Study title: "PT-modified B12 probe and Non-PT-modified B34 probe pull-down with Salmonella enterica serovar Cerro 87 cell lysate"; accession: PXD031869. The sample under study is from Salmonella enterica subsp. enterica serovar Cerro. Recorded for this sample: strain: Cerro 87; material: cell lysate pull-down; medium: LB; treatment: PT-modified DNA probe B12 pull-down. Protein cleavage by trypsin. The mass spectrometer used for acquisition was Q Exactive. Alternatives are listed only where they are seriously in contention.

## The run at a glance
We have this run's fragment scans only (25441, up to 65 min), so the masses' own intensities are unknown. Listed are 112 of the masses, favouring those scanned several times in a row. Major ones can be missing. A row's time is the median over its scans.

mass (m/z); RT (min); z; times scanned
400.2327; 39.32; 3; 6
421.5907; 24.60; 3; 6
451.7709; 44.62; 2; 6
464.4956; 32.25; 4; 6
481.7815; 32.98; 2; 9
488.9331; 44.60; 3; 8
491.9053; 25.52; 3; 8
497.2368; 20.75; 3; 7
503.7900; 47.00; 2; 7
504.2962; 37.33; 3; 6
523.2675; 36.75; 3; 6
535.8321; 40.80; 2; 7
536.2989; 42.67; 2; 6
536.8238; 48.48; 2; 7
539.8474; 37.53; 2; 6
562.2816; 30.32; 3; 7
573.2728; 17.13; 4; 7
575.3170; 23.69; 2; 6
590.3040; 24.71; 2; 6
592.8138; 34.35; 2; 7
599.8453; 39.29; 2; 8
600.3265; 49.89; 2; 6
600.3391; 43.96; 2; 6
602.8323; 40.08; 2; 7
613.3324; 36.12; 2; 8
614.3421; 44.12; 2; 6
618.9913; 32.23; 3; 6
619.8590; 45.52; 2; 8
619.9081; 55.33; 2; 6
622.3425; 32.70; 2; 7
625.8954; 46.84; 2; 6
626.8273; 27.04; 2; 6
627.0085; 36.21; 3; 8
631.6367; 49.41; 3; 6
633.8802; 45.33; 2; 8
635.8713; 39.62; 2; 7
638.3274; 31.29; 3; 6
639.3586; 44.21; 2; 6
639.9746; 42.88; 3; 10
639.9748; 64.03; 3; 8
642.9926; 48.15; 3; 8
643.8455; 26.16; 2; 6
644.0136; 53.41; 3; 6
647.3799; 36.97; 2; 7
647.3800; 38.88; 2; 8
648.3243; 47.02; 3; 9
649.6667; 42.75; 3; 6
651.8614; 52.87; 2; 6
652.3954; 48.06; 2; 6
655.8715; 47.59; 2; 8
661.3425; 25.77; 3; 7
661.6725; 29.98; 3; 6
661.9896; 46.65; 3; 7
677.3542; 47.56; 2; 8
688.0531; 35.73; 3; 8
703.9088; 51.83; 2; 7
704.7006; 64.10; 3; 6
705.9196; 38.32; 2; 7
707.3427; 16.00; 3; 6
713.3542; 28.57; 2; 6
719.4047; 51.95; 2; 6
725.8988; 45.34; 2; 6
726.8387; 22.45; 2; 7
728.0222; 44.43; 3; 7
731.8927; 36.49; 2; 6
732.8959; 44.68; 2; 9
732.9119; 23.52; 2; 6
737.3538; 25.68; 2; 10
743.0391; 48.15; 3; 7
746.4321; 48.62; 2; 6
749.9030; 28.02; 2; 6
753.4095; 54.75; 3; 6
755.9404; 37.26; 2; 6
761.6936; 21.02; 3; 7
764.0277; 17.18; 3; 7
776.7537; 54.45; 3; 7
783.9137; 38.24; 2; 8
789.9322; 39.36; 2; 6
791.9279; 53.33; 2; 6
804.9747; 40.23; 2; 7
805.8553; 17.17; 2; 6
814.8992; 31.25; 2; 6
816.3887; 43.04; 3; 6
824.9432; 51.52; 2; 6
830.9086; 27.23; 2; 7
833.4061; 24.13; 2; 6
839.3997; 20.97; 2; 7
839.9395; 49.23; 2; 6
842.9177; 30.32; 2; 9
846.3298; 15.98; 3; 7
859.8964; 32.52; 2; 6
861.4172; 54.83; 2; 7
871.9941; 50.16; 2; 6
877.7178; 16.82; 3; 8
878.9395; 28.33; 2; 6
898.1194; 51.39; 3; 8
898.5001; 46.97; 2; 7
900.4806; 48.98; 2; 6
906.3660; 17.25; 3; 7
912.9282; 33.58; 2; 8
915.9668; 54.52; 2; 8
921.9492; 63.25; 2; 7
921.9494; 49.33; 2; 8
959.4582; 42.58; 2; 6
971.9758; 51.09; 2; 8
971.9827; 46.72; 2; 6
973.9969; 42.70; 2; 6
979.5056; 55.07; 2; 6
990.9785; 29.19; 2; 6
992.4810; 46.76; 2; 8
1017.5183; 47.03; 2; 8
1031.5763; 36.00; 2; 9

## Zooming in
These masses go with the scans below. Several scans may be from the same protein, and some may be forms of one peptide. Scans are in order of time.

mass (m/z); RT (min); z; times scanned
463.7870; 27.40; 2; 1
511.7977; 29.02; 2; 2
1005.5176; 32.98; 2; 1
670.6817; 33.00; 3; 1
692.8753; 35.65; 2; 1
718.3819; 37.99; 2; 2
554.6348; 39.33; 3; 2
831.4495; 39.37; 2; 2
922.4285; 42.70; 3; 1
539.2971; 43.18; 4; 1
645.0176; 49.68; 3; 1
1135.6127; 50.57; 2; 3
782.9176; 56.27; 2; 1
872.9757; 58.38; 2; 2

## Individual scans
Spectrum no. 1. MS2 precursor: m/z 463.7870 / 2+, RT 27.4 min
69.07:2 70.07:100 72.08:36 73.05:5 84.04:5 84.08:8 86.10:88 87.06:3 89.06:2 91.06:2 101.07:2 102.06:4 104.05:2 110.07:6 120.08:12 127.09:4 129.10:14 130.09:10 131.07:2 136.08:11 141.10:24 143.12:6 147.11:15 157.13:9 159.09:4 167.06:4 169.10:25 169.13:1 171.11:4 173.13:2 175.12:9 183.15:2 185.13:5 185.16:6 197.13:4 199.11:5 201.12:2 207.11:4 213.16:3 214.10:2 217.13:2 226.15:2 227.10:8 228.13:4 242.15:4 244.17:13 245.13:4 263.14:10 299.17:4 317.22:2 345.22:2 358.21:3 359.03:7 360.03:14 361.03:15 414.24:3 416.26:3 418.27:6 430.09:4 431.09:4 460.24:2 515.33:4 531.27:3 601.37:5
Top hit: PALNITGIK - 30%; GGALIIGTPK - 5%
More than one peptide fits the precursor and some of the fragments.
Protein: Hydrogenase maturation factor HypB (hypB, A0A2T9Q6N5), if the peptide is right
Fragment assignments under the best match:
69.07 2 none
70.07 100 imm. P
72.08 36 none
73.05 5 none
84.04 5 none
84.08 8 imm. K-NH3
86.10 88 imm. L/I
87.06 3 imm. N
89.06 2 none
91.06 2 none
101.07 2 none
102.06 4 none
104.05 2 none
110.07 6 none
120.08 12 none
127.09 4 none
129.10 14 y1-H2O
130.09 10 y1-NH3
131.07 2 none
136.08 11 none
141.10 24 a2
143.12 6 internal GI-CO
147.11 15 y1
157.13 9 internal AL-CO
159.09 4 none
167.06 4 none
169.10 25 b2
169.13 1 none
171.11 4 internal GI
173.13 2 none
175.12 9 none
183.15 2 none
185.13 5 internal AL
185.16 6 none
197.13 4 none
199.11 5 none
201.12 2 y4-NH3²⁺
207.11 4 none
213.16 3 none
214.10 2 none
217.13 2 none
226.15 2 none
227.10 8 none
228.13 4 internal LN
242.15 4 none
244.17 13 none
245.13 4 none
263.14 10 none
299.17 4 internal ALN
317.22 2 y3
345.22 2 none
358.21 3 none
359.03 7 none
360.03 14 none
361.03 15 none
414.24 3 none
416.26 3 none
418.27 6 y4
430.09 4 none
431.09 4 none
460.24 2 none
515.33 4 none
531.27 3 none
601.37 5 none

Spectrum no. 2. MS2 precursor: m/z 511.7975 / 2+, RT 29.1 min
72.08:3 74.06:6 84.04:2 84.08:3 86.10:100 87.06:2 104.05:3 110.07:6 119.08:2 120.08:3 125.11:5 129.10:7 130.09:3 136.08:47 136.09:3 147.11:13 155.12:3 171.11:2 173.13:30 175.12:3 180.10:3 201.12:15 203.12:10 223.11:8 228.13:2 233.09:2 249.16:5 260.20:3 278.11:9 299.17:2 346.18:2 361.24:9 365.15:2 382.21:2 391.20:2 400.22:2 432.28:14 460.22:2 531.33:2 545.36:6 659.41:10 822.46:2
Top hit: LSYNIATLK - 99%
Protein: Iron-sulfur cluster carrier protein (apbC, A0A2T9Q5R5)
Fragment assignments:
72.08 3 none
74.06 6 imm. T
84.04 2 none
84.08 3 imm. K-NH3
86.10 100 imm. L/I
87.06 2 imm. N
104.05 3 none
110.07 6 none
119.08 2 none
120.08 3 none
125.11 5 none
129.10 7 y1-H2O
130.09 3 y1-NH3
136.08 47 imm. Y
136.09 3 none
147.11 13 y1
155.12 3 none
171.11 2 none
173.13 30 a2
175.12 3 none
180.10 3 none
201.12 15 b2
203.12 10 none
223.11 8 none
228.13 2 internal NI
233.09 2 none
249.16 5 none
260.20 3 y2
278.11 9 internal YN
299.17 2 internal NIA
346.18 2 b3-H2O
361.24 9 y3
365.15 2 internal SYN
382.21 2 none
391.20 2 internal YNI
400.22 2 internal NIAT
432.28 14 y4
460.22 2 b4-H2O
531.33 2 none
545.36 6 y5
659.41 10 y6
822.46 2 none

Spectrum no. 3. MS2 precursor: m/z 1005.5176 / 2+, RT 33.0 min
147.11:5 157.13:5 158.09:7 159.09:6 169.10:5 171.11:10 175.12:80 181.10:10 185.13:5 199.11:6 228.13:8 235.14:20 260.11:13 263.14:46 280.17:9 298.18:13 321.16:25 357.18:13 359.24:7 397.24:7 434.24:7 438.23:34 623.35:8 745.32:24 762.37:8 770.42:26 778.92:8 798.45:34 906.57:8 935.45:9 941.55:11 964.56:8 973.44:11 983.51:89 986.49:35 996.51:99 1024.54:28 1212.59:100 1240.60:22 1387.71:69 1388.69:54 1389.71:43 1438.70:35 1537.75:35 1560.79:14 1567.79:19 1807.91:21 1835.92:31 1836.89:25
Top hit: GTPTVVSRPESEFTAIYR - 60%; GTPTVVSRPESEFTALYR - 25%
Leucine and isoleucine cannot be told apart here.
Protein: Iron-sulfur cluster carrier protein (apbC, A0A2T9Q5R5)
Fragment assignments under the best match:
147.11 5 none
157.13 5 internal AI-CO
158.09 7 y1-NH3
159.09 6 none
169.10 5 none
171.11 10 internal TP-CO
175.12 80 y1
181.10 10 internal TP-H2O
185.13 5 internal AI
199.11 6 internal TP
228.13 8 a3
235.14 20 none
260.11 13 none
263.14 46 none
280.17 9 internal PTV-H2O
298.18 13 internal PTV
321.16 25 y2-NH3
357.18 13 b4
359.24 7 none
397.24 7 internal PTVV
434.24 7 y3-NH3
438.23 34 b5-H2O
623.35 8 y5
745.32 24 none
762.37 8 none
770.42 26 y6
778.92 8 none
798.45 34 b8
906.57 8 none
935.45 9 none
941.55 11 none
964.56 8 none
973.44 11 none
983.51 89 none
986.49 35 y8
996.51 99 precursor-H2O²⁺
1024.54 28 b10
1212.59 100 y10
1240.60 22 b12
1387.71 69 b13
1388.69 54 none
1389.71 43 none
1438.70 35 y12-NH3
1537.75 35 y13-NH3
1560.79 14 none
1567.79 19 none
1807.91 21 none
1835.92 31 b17
1836.89 25 none

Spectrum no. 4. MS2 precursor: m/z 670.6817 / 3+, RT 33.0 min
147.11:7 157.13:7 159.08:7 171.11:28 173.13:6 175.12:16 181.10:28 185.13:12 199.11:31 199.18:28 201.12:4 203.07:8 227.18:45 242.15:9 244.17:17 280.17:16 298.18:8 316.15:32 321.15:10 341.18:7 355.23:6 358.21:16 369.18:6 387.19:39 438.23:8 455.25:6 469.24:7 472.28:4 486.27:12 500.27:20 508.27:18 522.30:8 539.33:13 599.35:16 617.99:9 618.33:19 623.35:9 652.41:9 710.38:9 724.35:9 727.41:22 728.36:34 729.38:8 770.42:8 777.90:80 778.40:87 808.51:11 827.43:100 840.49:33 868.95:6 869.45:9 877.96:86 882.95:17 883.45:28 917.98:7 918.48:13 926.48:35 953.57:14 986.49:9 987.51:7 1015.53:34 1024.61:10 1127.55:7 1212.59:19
Top hit: GTPTVVSRPESEFTAIYR - 70%; GTPTVVSRPESEFTALYR - 30%
Leucine and isoleucine cannot be told apart here.
Protein: Iron-sulfur cluster carrier protein (apbC, A0A2T9Q5R5)
Fragment assignments under the best match:
147.11 7 none
157.13 7 none
159.08 7 b2
171.11 28 none
173.13 6 none
175.12 16 y1
181.10 28 none
185.13 12 none
199.11 31 none
199.18 28 none
201.12 4 none
203.07 8 none
227.18 45 none
242.15 9 none
244.17 17 none
280.17 16 internal PTV-H2O
298.18 8 internal PTV
316.15 32 none
321.15 10 y2-NH3
341.18 7 none
355.23 6 none
358.21 16 none
369.18 6 none
387.19 39 none
438.23 8 b5-H2O
455.25 6 none
469.24 7 none
472.28 4 none
486.27 12 none
500.27 20 none
508.27 18 none
522.30 8 y4
539.33 13 none
599.35 16 none
617.99 9 y16³⁺
618.33 19 y16³⁺ isotope
623.35 9 y5
652.41 9 none
710.38 9 none
724.35 9 none
727.41 22 none
728.36 34 y12²⁺
729.38 8 none
770.42 8 y6
777.90 80 y13²⁺
778.40 87 y13²⁺ isotope
808.51 11 none
827.43 100 y14²⁺
840.49 33 none
868.95 6 y15-H2O²⁺
869.45 9 y15-NH3²⁺
877.96 86 y15²⁺
882.95 17 none
883.45 28 none
917.98 7 none
918.48 13 none
926.48 35 y16²⁺
953.57 14 none
986.49 9 y8
987.51 7 none
1015.53 34 none
1024.61 10 none
1127.55 7 none
1212.59 19 y10

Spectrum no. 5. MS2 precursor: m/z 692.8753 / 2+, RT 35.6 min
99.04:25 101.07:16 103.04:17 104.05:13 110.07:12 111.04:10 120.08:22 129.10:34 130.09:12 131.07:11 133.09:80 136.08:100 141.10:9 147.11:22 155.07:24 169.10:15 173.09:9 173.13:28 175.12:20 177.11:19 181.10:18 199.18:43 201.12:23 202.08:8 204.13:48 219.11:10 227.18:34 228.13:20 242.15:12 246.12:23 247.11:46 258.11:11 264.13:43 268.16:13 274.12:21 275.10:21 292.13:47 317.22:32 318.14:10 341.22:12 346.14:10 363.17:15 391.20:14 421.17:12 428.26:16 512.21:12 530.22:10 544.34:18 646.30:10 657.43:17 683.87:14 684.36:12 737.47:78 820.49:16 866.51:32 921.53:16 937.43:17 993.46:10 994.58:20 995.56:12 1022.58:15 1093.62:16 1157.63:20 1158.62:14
Top hit: QYATTYINIIGK - 99%
Protein: Nus factor SuhB (suhB, P58537)
Fragment assignments:
99.04 25 none
101.07 16 a1
103.04 17 none
104.05 13 none
110.07 12 none
111.04 10 none
120.08 22 none
129.10 34 y1-H2O
130.09 12 y1-NH3
131.07 11 none
133.09 80 none
136.08 100 imm. Y
141.10 9 none
147.11 22 y1
155.07 24 none
169.10 15 none
173.09 9 none
173.13 28 none
175.12 20 none
177.11 19 none
181.10 18 none
199.18 43 none
201.12 23 none
202.08 8 none
204.13 48 y2
219.11 10 none
227.18 34 none
228.13 20 none
242.15 12 none
246.12 23 none
247.11 46 none
258.11 11 none
264.13 43 a2
268.16 13 none
274.12 21 b2-H2O
275.10 21 b2-NH3
292.13 47 b2
317.22 32 y3
318.14 10 none
341.22 12 internal INI
346.14 10 b3-NH3
363.17 15 b3
391.20 14 internal YIN
421.17 12 none
428.26 16 none
512.21 12 none
530.22 10 none
544.34 18 y5
646.30 10 none
657.43 17 y6
683.87 14 precursor-H2O²⁺
684.36 12 precursor-NH3²⁺
737.47 78 none
820.49 16 y7
866.51 32 none
921.53 16 y8
937.43 17 b8-H2O
993.46 10 none
994.58 20 none
995.56 12 none
1022.58 15 y9
1093.62 16 y10
1157.63 20 none
1158.62 14 none

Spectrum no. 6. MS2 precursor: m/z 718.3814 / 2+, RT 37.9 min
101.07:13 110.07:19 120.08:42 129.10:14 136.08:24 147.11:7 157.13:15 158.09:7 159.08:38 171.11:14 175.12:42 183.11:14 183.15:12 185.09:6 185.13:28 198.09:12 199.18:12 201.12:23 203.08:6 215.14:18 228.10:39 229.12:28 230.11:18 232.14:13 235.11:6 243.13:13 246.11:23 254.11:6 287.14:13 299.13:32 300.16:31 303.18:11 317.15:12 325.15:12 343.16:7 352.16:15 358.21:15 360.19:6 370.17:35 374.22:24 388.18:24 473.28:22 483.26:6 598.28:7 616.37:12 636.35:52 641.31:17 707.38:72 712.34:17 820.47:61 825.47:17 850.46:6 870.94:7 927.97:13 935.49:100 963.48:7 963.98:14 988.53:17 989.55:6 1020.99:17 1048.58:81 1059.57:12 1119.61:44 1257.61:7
Top hit: TGSAALDLAYVAAGR - 99%
Protein: Nus factor SuhB (suhB, P58537)
Fragment assignments:
101.07 13 none
110.07 19 none
120.08 42 none
129.10 14 none
136.08 24 imm. Y
147.11 7 none
157.13 15 internal AL-CO
158.09 7 y1-NH3
159.08 38 b2
171.11 14 internal VA
175.12 42 y1
183.11 14 none
183.15 12 none
185.09 6 none
185.13 28 internal AL
198.09 12 none
199.18 12 none
201.12 23 internal LD-CO
203.08 6 none
215.14 18 none
228.10 39 b3-H2O
229.12 28 internal LD
230.11 18 internal SAA
232.14 13 y2
235.11 6 internal AY
243.13 13 none
246.11 23 b3
254.11 6 none
287.14 13 internal GSAA
299.13 32 b4-H2O
300.16 31 internal ALD
303.18 11 y3
317.15 12 b4
325.15 12 none
343.16 7 none
352.16 15 none
358.21 15 none
360.19 6 a5
370.17 35 b5-H2O
374.22 24 y4
388.18 24 b5
473.28 22 y5
483.26 6 b6-H2O
598.28 7 b7-H2O
616.37 12 none
636.35 52 y6
641.31 17 none
707.38 72 y7
712.34 17 none
820.47 61 y8
825.47 17 none
850.46 6 none
870.94 7 none
927.97 13 none
935.49 100 y9
963.48 7 b10
963.98 14 none
988.53 17 none
989.55 6 none
1020.99 17 none
1048.58 81 y10
1059.57 12 none
1119.61 44 y11
1257.61 7 none

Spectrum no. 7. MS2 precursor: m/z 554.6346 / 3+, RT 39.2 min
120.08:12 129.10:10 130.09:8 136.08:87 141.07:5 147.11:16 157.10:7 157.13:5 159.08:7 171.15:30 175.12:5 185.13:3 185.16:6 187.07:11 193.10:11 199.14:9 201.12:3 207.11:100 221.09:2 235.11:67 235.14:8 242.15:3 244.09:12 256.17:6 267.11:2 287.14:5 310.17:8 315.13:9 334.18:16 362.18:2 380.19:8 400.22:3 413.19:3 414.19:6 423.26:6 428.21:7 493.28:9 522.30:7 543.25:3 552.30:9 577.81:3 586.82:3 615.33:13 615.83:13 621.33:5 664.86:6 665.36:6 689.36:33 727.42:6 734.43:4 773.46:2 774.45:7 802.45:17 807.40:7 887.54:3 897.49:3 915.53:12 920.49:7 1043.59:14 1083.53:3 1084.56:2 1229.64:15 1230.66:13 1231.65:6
Top hit: AYVVGEGALIHELYK - 99%
Protein: Ribonucleotide monophosphatase NagD (nagD, A0A2T9QAC5)
Fragment assignments:
120.08 12 none
129.10 10 y1-H2O
130.09 8 y1-NH3
136.08 87 imm. Y
141.07 5 none
147.11 16 y1
157.10 7 internal VG
157.13 5 internal AL-CO
159.08 7 internal GE-CO
171.15 30 internal VV-CO
175.12 5 none
185.13 3 internal AL
185.16 6 none
187.07 11 internal GE
193.10 11 none
199.14 9 internal VV
201.12 3 none
207.11 100 a2
221.09 2 none
235.11 67 b2
235.14 8 none
242.15 3 internal GAL
244.09 12 internal GEG
256.17 6 internal VVG
267.11 2 internal HE
287.14 5 none
310.17 8 y2
315.13 9 internal GEGA
334.18 16 b3
362.18 2 internal IHE-H2O
380.19 8 internal IHE
400.22 3 none
413.19 3 none
414.19 6 none
423.26 6 y3
428.21 7 none
493.28 9 internal LIHE
522.30 7 y9²⁺
543.25 3 internal HELY
552.30 9 y4
577.81 3 y10-H2O²⁺
586.82 3 y10²⁺
615.33 13 y11²⁺
615.83 13 y11²⁺ isotope
621.33 5 none
664.86 6 y12²⁺
665.36 6 y12²⁺ isotope
689.36 33 y5
727.42 6 none
734.43 4 none
773.46 2 none
774.45 7 none
802.45 17 y6
807.40 7 none
887.54 3 none
897.49 3 none
915.53 12 y7
920.49 7 none
1043.59 14 y9
1083.53 3 none
1084.56 2 none
1229.64 15 y11
1230.66 13 none
1231.65 6 none

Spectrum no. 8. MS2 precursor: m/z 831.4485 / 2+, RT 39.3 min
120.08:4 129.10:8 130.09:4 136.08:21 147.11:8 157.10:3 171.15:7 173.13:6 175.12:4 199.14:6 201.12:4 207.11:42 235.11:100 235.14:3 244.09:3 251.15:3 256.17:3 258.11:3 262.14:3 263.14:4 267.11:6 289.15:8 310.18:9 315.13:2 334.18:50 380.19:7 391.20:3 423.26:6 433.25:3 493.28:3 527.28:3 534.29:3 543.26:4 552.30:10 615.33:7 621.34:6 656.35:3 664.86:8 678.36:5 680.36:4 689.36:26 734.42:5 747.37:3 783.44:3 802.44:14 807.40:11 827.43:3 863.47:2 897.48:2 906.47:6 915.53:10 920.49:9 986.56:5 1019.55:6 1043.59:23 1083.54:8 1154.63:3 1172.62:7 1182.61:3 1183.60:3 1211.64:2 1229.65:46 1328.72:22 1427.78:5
The same neutral mass as scan 7, at another charge and at about the same time. The peaks in common include that scan's y4, y5, y6, y7, y9, y11, y11²⁺ and y12²⁺.
Top hit: AYVVGEGALIHELYK - 99%
Protein: Ribonucleotide monophosphatase NagD (nagD, A0A2T9QAC5)
Fragment assignments:
120.08 4 none
129.10 8 y1-H2O
130.09 4 y1-NH3
136.08 21 imm. Y
147.11 8 y1
157.10 3 internal VG
171.15 7 internal VV-CO
173.13 6 none
175.12 4 none
199.14 6 internal VV
201.12 4 none
207.11 42 a2
235.11 100 b2
235.14 3 internal YV-CO
244.09 3 internal GEG
251.15 3 internal IH
256.17 3 internal VVG
258.11 3 internal EGA
262.14 3 none
263.14 4 internal YV
267.11 6 internal HE
289.15 8 none
310.18 9 y2
315.13 2 internal GEGA
334.18 50 b3
380.19 7 internal IHE
391.20 3 none
423.26 6 y3
433.25 3 b4
493.28 3 internal LIHE
527.28 3 none
534.29 3 y4-H2O
543.26 4 internal HELY
552.30 10 y4
615.33 7 y11²⁺
621.34 6 none
656.35 3 y12-NH3²⁺
664.86 8 y12²⁺
678.36 5 none
680.36 4 none
689.36 26 y5
734.42 5 none
747.37 3 b8
783.44 3 none
802.44 14 y6
807.40 11 none
827.43 3 none
863.47 2 none
897.48 2 none
906.47 6 none
915.53 10 y7
920.49 9 none
986.56 5 y8
1019.55 6 none
1043.59 23 y9
1083.54 8 none
1154.63 3 y10-H2O
1172.62 7 y10
1182.61 3 none
1183.60 3 none
1211.64 2 y11-H2O
1229.65 46 y11
1328.72 22 y12
1427.78 5 y13

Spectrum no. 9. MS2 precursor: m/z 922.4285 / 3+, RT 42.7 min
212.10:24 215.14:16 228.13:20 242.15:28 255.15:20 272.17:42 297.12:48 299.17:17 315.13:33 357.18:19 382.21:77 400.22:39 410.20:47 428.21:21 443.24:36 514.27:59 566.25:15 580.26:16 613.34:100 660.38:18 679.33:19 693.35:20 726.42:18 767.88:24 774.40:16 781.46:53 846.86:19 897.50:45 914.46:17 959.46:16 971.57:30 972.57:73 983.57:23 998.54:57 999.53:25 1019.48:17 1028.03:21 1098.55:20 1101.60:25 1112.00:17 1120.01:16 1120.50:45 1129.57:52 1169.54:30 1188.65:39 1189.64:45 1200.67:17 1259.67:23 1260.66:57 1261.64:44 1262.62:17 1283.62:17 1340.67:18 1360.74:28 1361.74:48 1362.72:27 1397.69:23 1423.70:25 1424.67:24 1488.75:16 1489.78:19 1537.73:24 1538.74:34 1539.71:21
Top hit: EAGGIVSDFTGGHNYMMTGNIVAGNPR - 99%
Protein: Nus factor SuhB (suhB, P58537)
Fragment assignments:
212.10 24 none
215.14 16 none
228.13 20 internal GGI
242.15 28 none
255.15 20 y2-NH3
272.17 42 y2
297.12 48 b4-H2O
299.17 17 internal AGGI
315.13 33 b4
357.18 19 none
382.21 77 none
400.22 39 a5
410.20 47 b5-H2O
428.21 21 b5
443.24 36 y4
514.27 59 y5
566.25 15 none
580.26 16 none
613.34 100 y6
660.38 18 none
679.33 19 none
693.35 20 none
726.42 18 y7
767.88 24 none
774.40 16 none
781.46 53 none
846.86 19 none
897.50 45 y9
914.46 17 none
959.46 16 b10-H2O
971.57 30 none
972.57 73 none
983.57 23 none
998.54 57 y10
999.53 25 none
1019.48 17 none
1028.03 21 none
1098.55 20 none
1101.60 25 none
1112.00 17 none
1120.01 16 y21²⁺
1120.50 45 none
1129.57 52 y11
1169.54 30 y22²⁺
1188.65 39 none
1189.64 45 none
1200.67 17 none
1259.67 23 none
1260.66 57 none
1261.64 44 none
1262.62 17 none
1283.62 17 none
1340.67 18 none
1360.74 28 none
1361.74 48 none
1362.72 27 none
1397.69 23 none
1423.70 25 y13
1424.67 24 none
1488.75 16 none
1489.78 19 none
1537.73 24 y14
1538.74 34 y14 isotope
1539.71 21 none

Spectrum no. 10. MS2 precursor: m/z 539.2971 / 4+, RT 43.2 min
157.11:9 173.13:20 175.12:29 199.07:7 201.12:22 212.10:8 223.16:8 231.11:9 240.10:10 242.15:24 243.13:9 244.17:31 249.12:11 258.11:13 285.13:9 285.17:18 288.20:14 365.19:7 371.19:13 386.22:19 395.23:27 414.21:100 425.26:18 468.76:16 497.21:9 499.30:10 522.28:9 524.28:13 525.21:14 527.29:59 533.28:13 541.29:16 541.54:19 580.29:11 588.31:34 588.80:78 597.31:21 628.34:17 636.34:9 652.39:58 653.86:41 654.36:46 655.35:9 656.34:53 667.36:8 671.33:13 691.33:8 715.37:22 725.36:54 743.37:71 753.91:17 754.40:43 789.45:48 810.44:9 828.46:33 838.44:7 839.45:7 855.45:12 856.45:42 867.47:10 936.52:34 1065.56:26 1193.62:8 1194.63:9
Top hit: unidentified

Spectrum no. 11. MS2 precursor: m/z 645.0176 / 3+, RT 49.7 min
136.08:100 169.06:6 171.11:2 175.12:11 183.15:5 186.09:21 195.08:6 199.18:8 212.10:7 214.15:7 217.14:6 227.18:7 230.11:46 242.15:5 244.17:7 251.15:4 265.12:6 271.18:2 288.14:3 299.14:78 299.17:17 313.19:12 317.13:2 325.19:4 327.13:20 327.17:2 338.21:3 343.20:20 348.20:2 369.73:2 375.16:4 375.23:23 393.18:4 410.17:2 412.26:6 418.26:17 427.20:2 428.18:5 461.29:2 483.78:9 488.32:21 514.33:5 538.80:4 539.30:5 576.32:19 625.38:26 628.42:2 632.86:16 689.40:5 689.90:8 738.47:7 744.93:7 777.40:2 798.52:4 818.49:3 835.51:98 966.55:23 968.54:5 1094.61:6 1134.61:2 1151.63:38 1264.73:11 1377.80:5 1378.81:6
Top hit: YYTQLLGQMPLHISLR - 99%
Protein: Iron-sulfur cluster carrier protein (apbC, A0A2T9Q5R5)
Fragment assignments:
136.08 100 imm. Y
169.06 6 none
171.11 2 internal LG
175.12 11 y1
183.15 5 none
186.09 21 internal GQ
195.08 6 none
199.18 8 internal LL-CO
212.10 7 internal TQ-H2O
214.15 7 internal QL-CO
217.14 6 none
227.18 7 internal LL
230.11 46 internal TQ
242.15 5 internal QL
244.17 7 none
251.15 4 internal LH
265.12 6 internal YT
271.18 2 y2-NH3
288.14 3 none
299.14 78 a2
299.17 17 internal LGQ
313.19 12 y5²⁺
317.13 2 internal GQM
325.19 4 internal TQL-H2O
327.13 20 b2
327.17 2 none
338.21 3 none
343.20 20 internal TQL
348.20 2 internal PLH
369.73 2 y6²⁺
375.16 4 internal YTQ-H2O
375.23 23 y3
393.18 4 internal YTQ
410.17 2 b3-H2O
412.26 6 internal QLLG
418.26 17 y7²⁺
427.20 2 none
428.18 5 b3
461.29 2 internal PLHI
483.78 9 y8²⁺
488.32 21 y4
514.33 5 none
538.80 4 y9-H2O²⁺
539.30 5 y9-NH3²⁺
576.32 19 y10²⁺
625.38 26 y5
628.42 2 none
632.86 16 y11²⁺
689.40 5 y12²⁺
689.90 8 y12²⁺ isotope
738.47 7 none
744.93 7 none
777.40 2 none
798.52 4 none
818.49 3 y7-NH3
835.51 98 y7
966.55 23 y8
968.54 5 none
1094.61 6 y9
1134.61 2 y10-NH3
1151.63 38 y10
1264.73 11 y11
1377.80 5 y12
1378.81 6 y12 isotope

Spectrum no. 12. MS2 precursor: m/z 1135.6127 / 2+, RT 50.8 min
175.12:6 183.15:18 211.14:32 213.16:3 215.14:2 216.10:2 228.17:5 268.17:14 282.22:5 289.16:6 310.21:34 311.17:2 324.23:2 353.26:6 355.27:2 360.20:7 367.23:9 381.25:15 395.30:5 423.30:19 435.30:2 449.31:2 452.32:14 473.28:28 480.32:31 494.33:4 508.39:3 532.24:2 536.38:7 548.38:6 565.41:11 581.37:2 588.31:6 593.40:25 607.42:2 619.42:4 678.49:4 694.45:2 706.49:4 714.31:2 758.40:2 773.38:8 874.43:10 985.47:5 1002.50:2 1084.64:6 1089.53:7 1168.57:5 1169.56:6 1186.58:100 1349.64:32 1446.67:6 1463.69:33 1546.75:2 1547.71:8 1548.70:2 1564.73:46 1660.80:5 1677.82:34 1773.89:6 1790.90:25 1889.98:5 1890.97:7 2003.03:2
Top hit: GLPLVLLTNYPSQTGQDLANR - 99%
Protein: Ribonucleotide monophosphatase NagD (nagD, A0A2T9QAC5)
Fragment assignments:
175.12 6 y1
183.15 18 internal LP-CO
211.14 32 internal LP
213.16 3 internal LV
215.14 2 internal LT
216.10 2 internal TN
228.17 5 none
268.17 14 b3
282.22 5 none
289.16 6 y2
310.21 34 internal PLV
311.17 2 none
324.23 2 internal LPL
353.26 6 a4
355.27 2 none
360.20 7 y3
367.23 9 none
381.25 15 b4
395.30 5 none
423.30 19 internal LPLV
435.30 2 none
449.31 2 none
452.32 14 a5
473.28 28 y4
480.32 31 b5
494.33 4 none
508.39 3 none
532.24 2 none
536.38 7 internal PLVLL
548.38 6 none
565.41 11 a6
581.37 2 none
588.31 6 y5
593.40 25 b6
607.42 2 none
619.42 4 none
678.49 4 a7
694.45 2 none
706.49 4 b7
714.31 2 none
758.40 2 none
773.38 8 y7
874.43 10 y8
985.47 5 y9-NH3
1002.50 2 y9
1084.64 6 b10
1089.53 7 y10
1168.57 5 y11-H2O
1169.56 6 y11-H2O isotope
1186.58 100 y11
1349.64 32 y12
1446.67 6 y13-NH3
1463.69 33 y13
1546.75 2 none
1547.71 8 y14-NH3
1548.70 2 none
1564.73 46 y14
1660.80 5 y15-NH3
1677.82 34 y15
1773.89 6 y16-NH3
1790.90 25 y16
1889.98 5 y17
1890.97 7 y17 isotope
2003.03 2 none

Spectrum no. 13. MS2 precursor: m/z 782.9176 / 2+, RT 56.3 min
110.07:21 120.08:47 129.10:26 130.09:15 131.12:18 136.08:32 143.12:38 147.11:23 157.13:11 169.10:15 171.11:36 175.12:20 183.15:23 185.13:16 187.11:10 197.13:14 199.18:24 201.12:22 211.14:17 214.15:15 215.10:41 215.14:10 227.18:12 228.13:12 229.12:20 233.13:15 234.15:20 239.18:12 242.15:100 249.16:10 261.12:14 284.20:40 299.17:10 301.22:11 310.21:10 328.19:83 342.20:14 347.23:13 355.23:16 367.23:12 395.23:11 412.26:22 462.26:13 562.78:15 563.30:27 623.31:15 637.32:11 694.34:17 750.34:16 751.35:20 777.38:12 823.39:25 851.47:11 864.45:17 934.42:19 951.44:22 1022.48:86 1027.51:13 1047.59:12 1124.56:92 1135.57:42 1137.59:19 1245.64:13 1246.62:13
Top hit: VDLLPYLNFDVEK - 99%
Protein: Hydrogenase maturation factor HypB (hypB, A0A2T9Q6N5)
Fragment assignments:
110.07 21 none
120.08 47 imm. F
129.10 26 y1-H2O
130.09 15 y1-NH3
131.12 18 none
136.08 32 imm. Y
143.12 38 none
147.11 23 y1
157.13 11 none
169.10 15 none
171.11 36 none
175.12 20 none
183.15 23 none
185.13 16 none
187.11 10 a2
197.13 14 none
199.18 24 none
201.12 22 none
211.14 17 none
214.15 15 none
215.10 41 b2
215.14 10 none
227.18 12 none
228.13 12 none
229.12 20 none
233.13 15 none
234.15 20 none
239.18 12 none
242.15 100 none
249.16 10 none
261.12 14 none
284.20 40 none
299.17 10 none
301.22 11 none
310.21 10 none
328.19 83 b3
342.20 14 internal DLL
347.23 13 none
355.23 16 none
367.23 12 none
395.23 11 none
412.26 22 none
462.26 13 none
562.78 15 y9²⁺
563.30 27 none
623.31 15 none
637.32 11 y5
694.34 17 none
750.34 16 internal PYLNFD
751.35 20 y6
777.38 12 none
823.39 25 none
851.47 11 none
864.45 17 y7
934.42 19 none
951.44 22 none
1022.48 86 none
1027.51 13 y8
1047.59 12 none
1124.56 92 y9
1135.57 42 none
1137.59 19 none
1245.64 13 none
1246.62 13 none

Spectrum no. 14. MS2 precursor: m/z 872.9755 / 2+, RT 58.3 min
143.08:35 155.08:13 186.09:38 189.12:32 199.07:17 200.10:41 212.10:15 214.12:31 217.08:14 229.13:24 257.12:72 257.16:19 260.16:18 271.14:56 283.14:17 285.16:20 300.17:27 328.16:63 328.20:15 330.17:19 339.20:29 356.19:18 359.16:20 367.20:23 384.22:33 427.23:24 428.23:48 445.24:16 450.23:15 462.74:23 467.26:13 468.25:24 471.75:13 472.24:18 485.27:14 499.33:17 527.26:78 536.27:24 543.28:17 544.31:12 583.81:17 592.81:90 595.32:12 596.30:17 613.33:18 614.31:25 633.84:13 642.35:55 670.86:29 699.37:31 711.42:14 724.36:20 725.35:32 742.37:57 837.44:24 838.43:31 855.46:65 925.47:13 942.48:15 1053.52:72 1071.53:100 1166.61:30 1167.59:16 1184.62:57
Top hit: none found

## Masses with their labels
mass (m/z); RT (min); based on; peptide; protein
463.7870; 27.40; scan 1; PALNITGIK (only a guess); hypB, if the peptide is right
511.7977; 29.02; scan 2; LSYNIATLK; apbC
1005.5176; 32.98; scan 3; GTPTVVSRPESEFTAIYR (I or L uncertain); apbC
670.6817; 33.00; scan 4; GTPTVVSRPESEFTAIYR (I or L uncertain); apbC
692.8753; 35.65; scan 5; QYATTYINIIGK; suhB
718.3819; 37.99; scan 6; TGSAALDLAYVAAGR; suhB
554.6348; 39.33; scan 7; AYVVGEGALIHELYK; nagD
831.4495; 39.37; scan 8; AYVVGEGALIHELYK; nagD
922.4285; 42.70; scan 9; EAGGIVSDFTGGHNYMMTGNIVAGNPR; suhB
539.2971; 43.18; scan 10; unknown; -
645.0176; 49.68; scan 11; YYTQLLGQMPLHISLR; apbC
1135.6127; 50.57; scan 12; GLPLVLLTNYPSQTGQDLANR; nagD
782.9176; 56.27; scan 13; VDLLPYLNFDVEK; hypB
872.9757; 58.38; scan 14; unknown; -

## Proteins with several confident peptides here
- Scans 2, 3, 4 and 11: 3 peptides of Iron-sulfur cluster carrier protein (apbC, A0A2T9Q5R5). These scans cover residues 87-95, 305-320 and 326-343 of its 369 residues.
- Scans 5, 6 and 9: 3 peptides of Nus factor SuhB (suhB, P58537). These scans cover residues 163-174, 185-199 and 222-248 of its 267 residues.
- Scans 7, 8 and 12: 2 peptides of Ribonucleotide monophosphatase NagD (nagD, A0A2T9QAC5). These scans cover residues 35-55 and 87-101 of its 250 residues.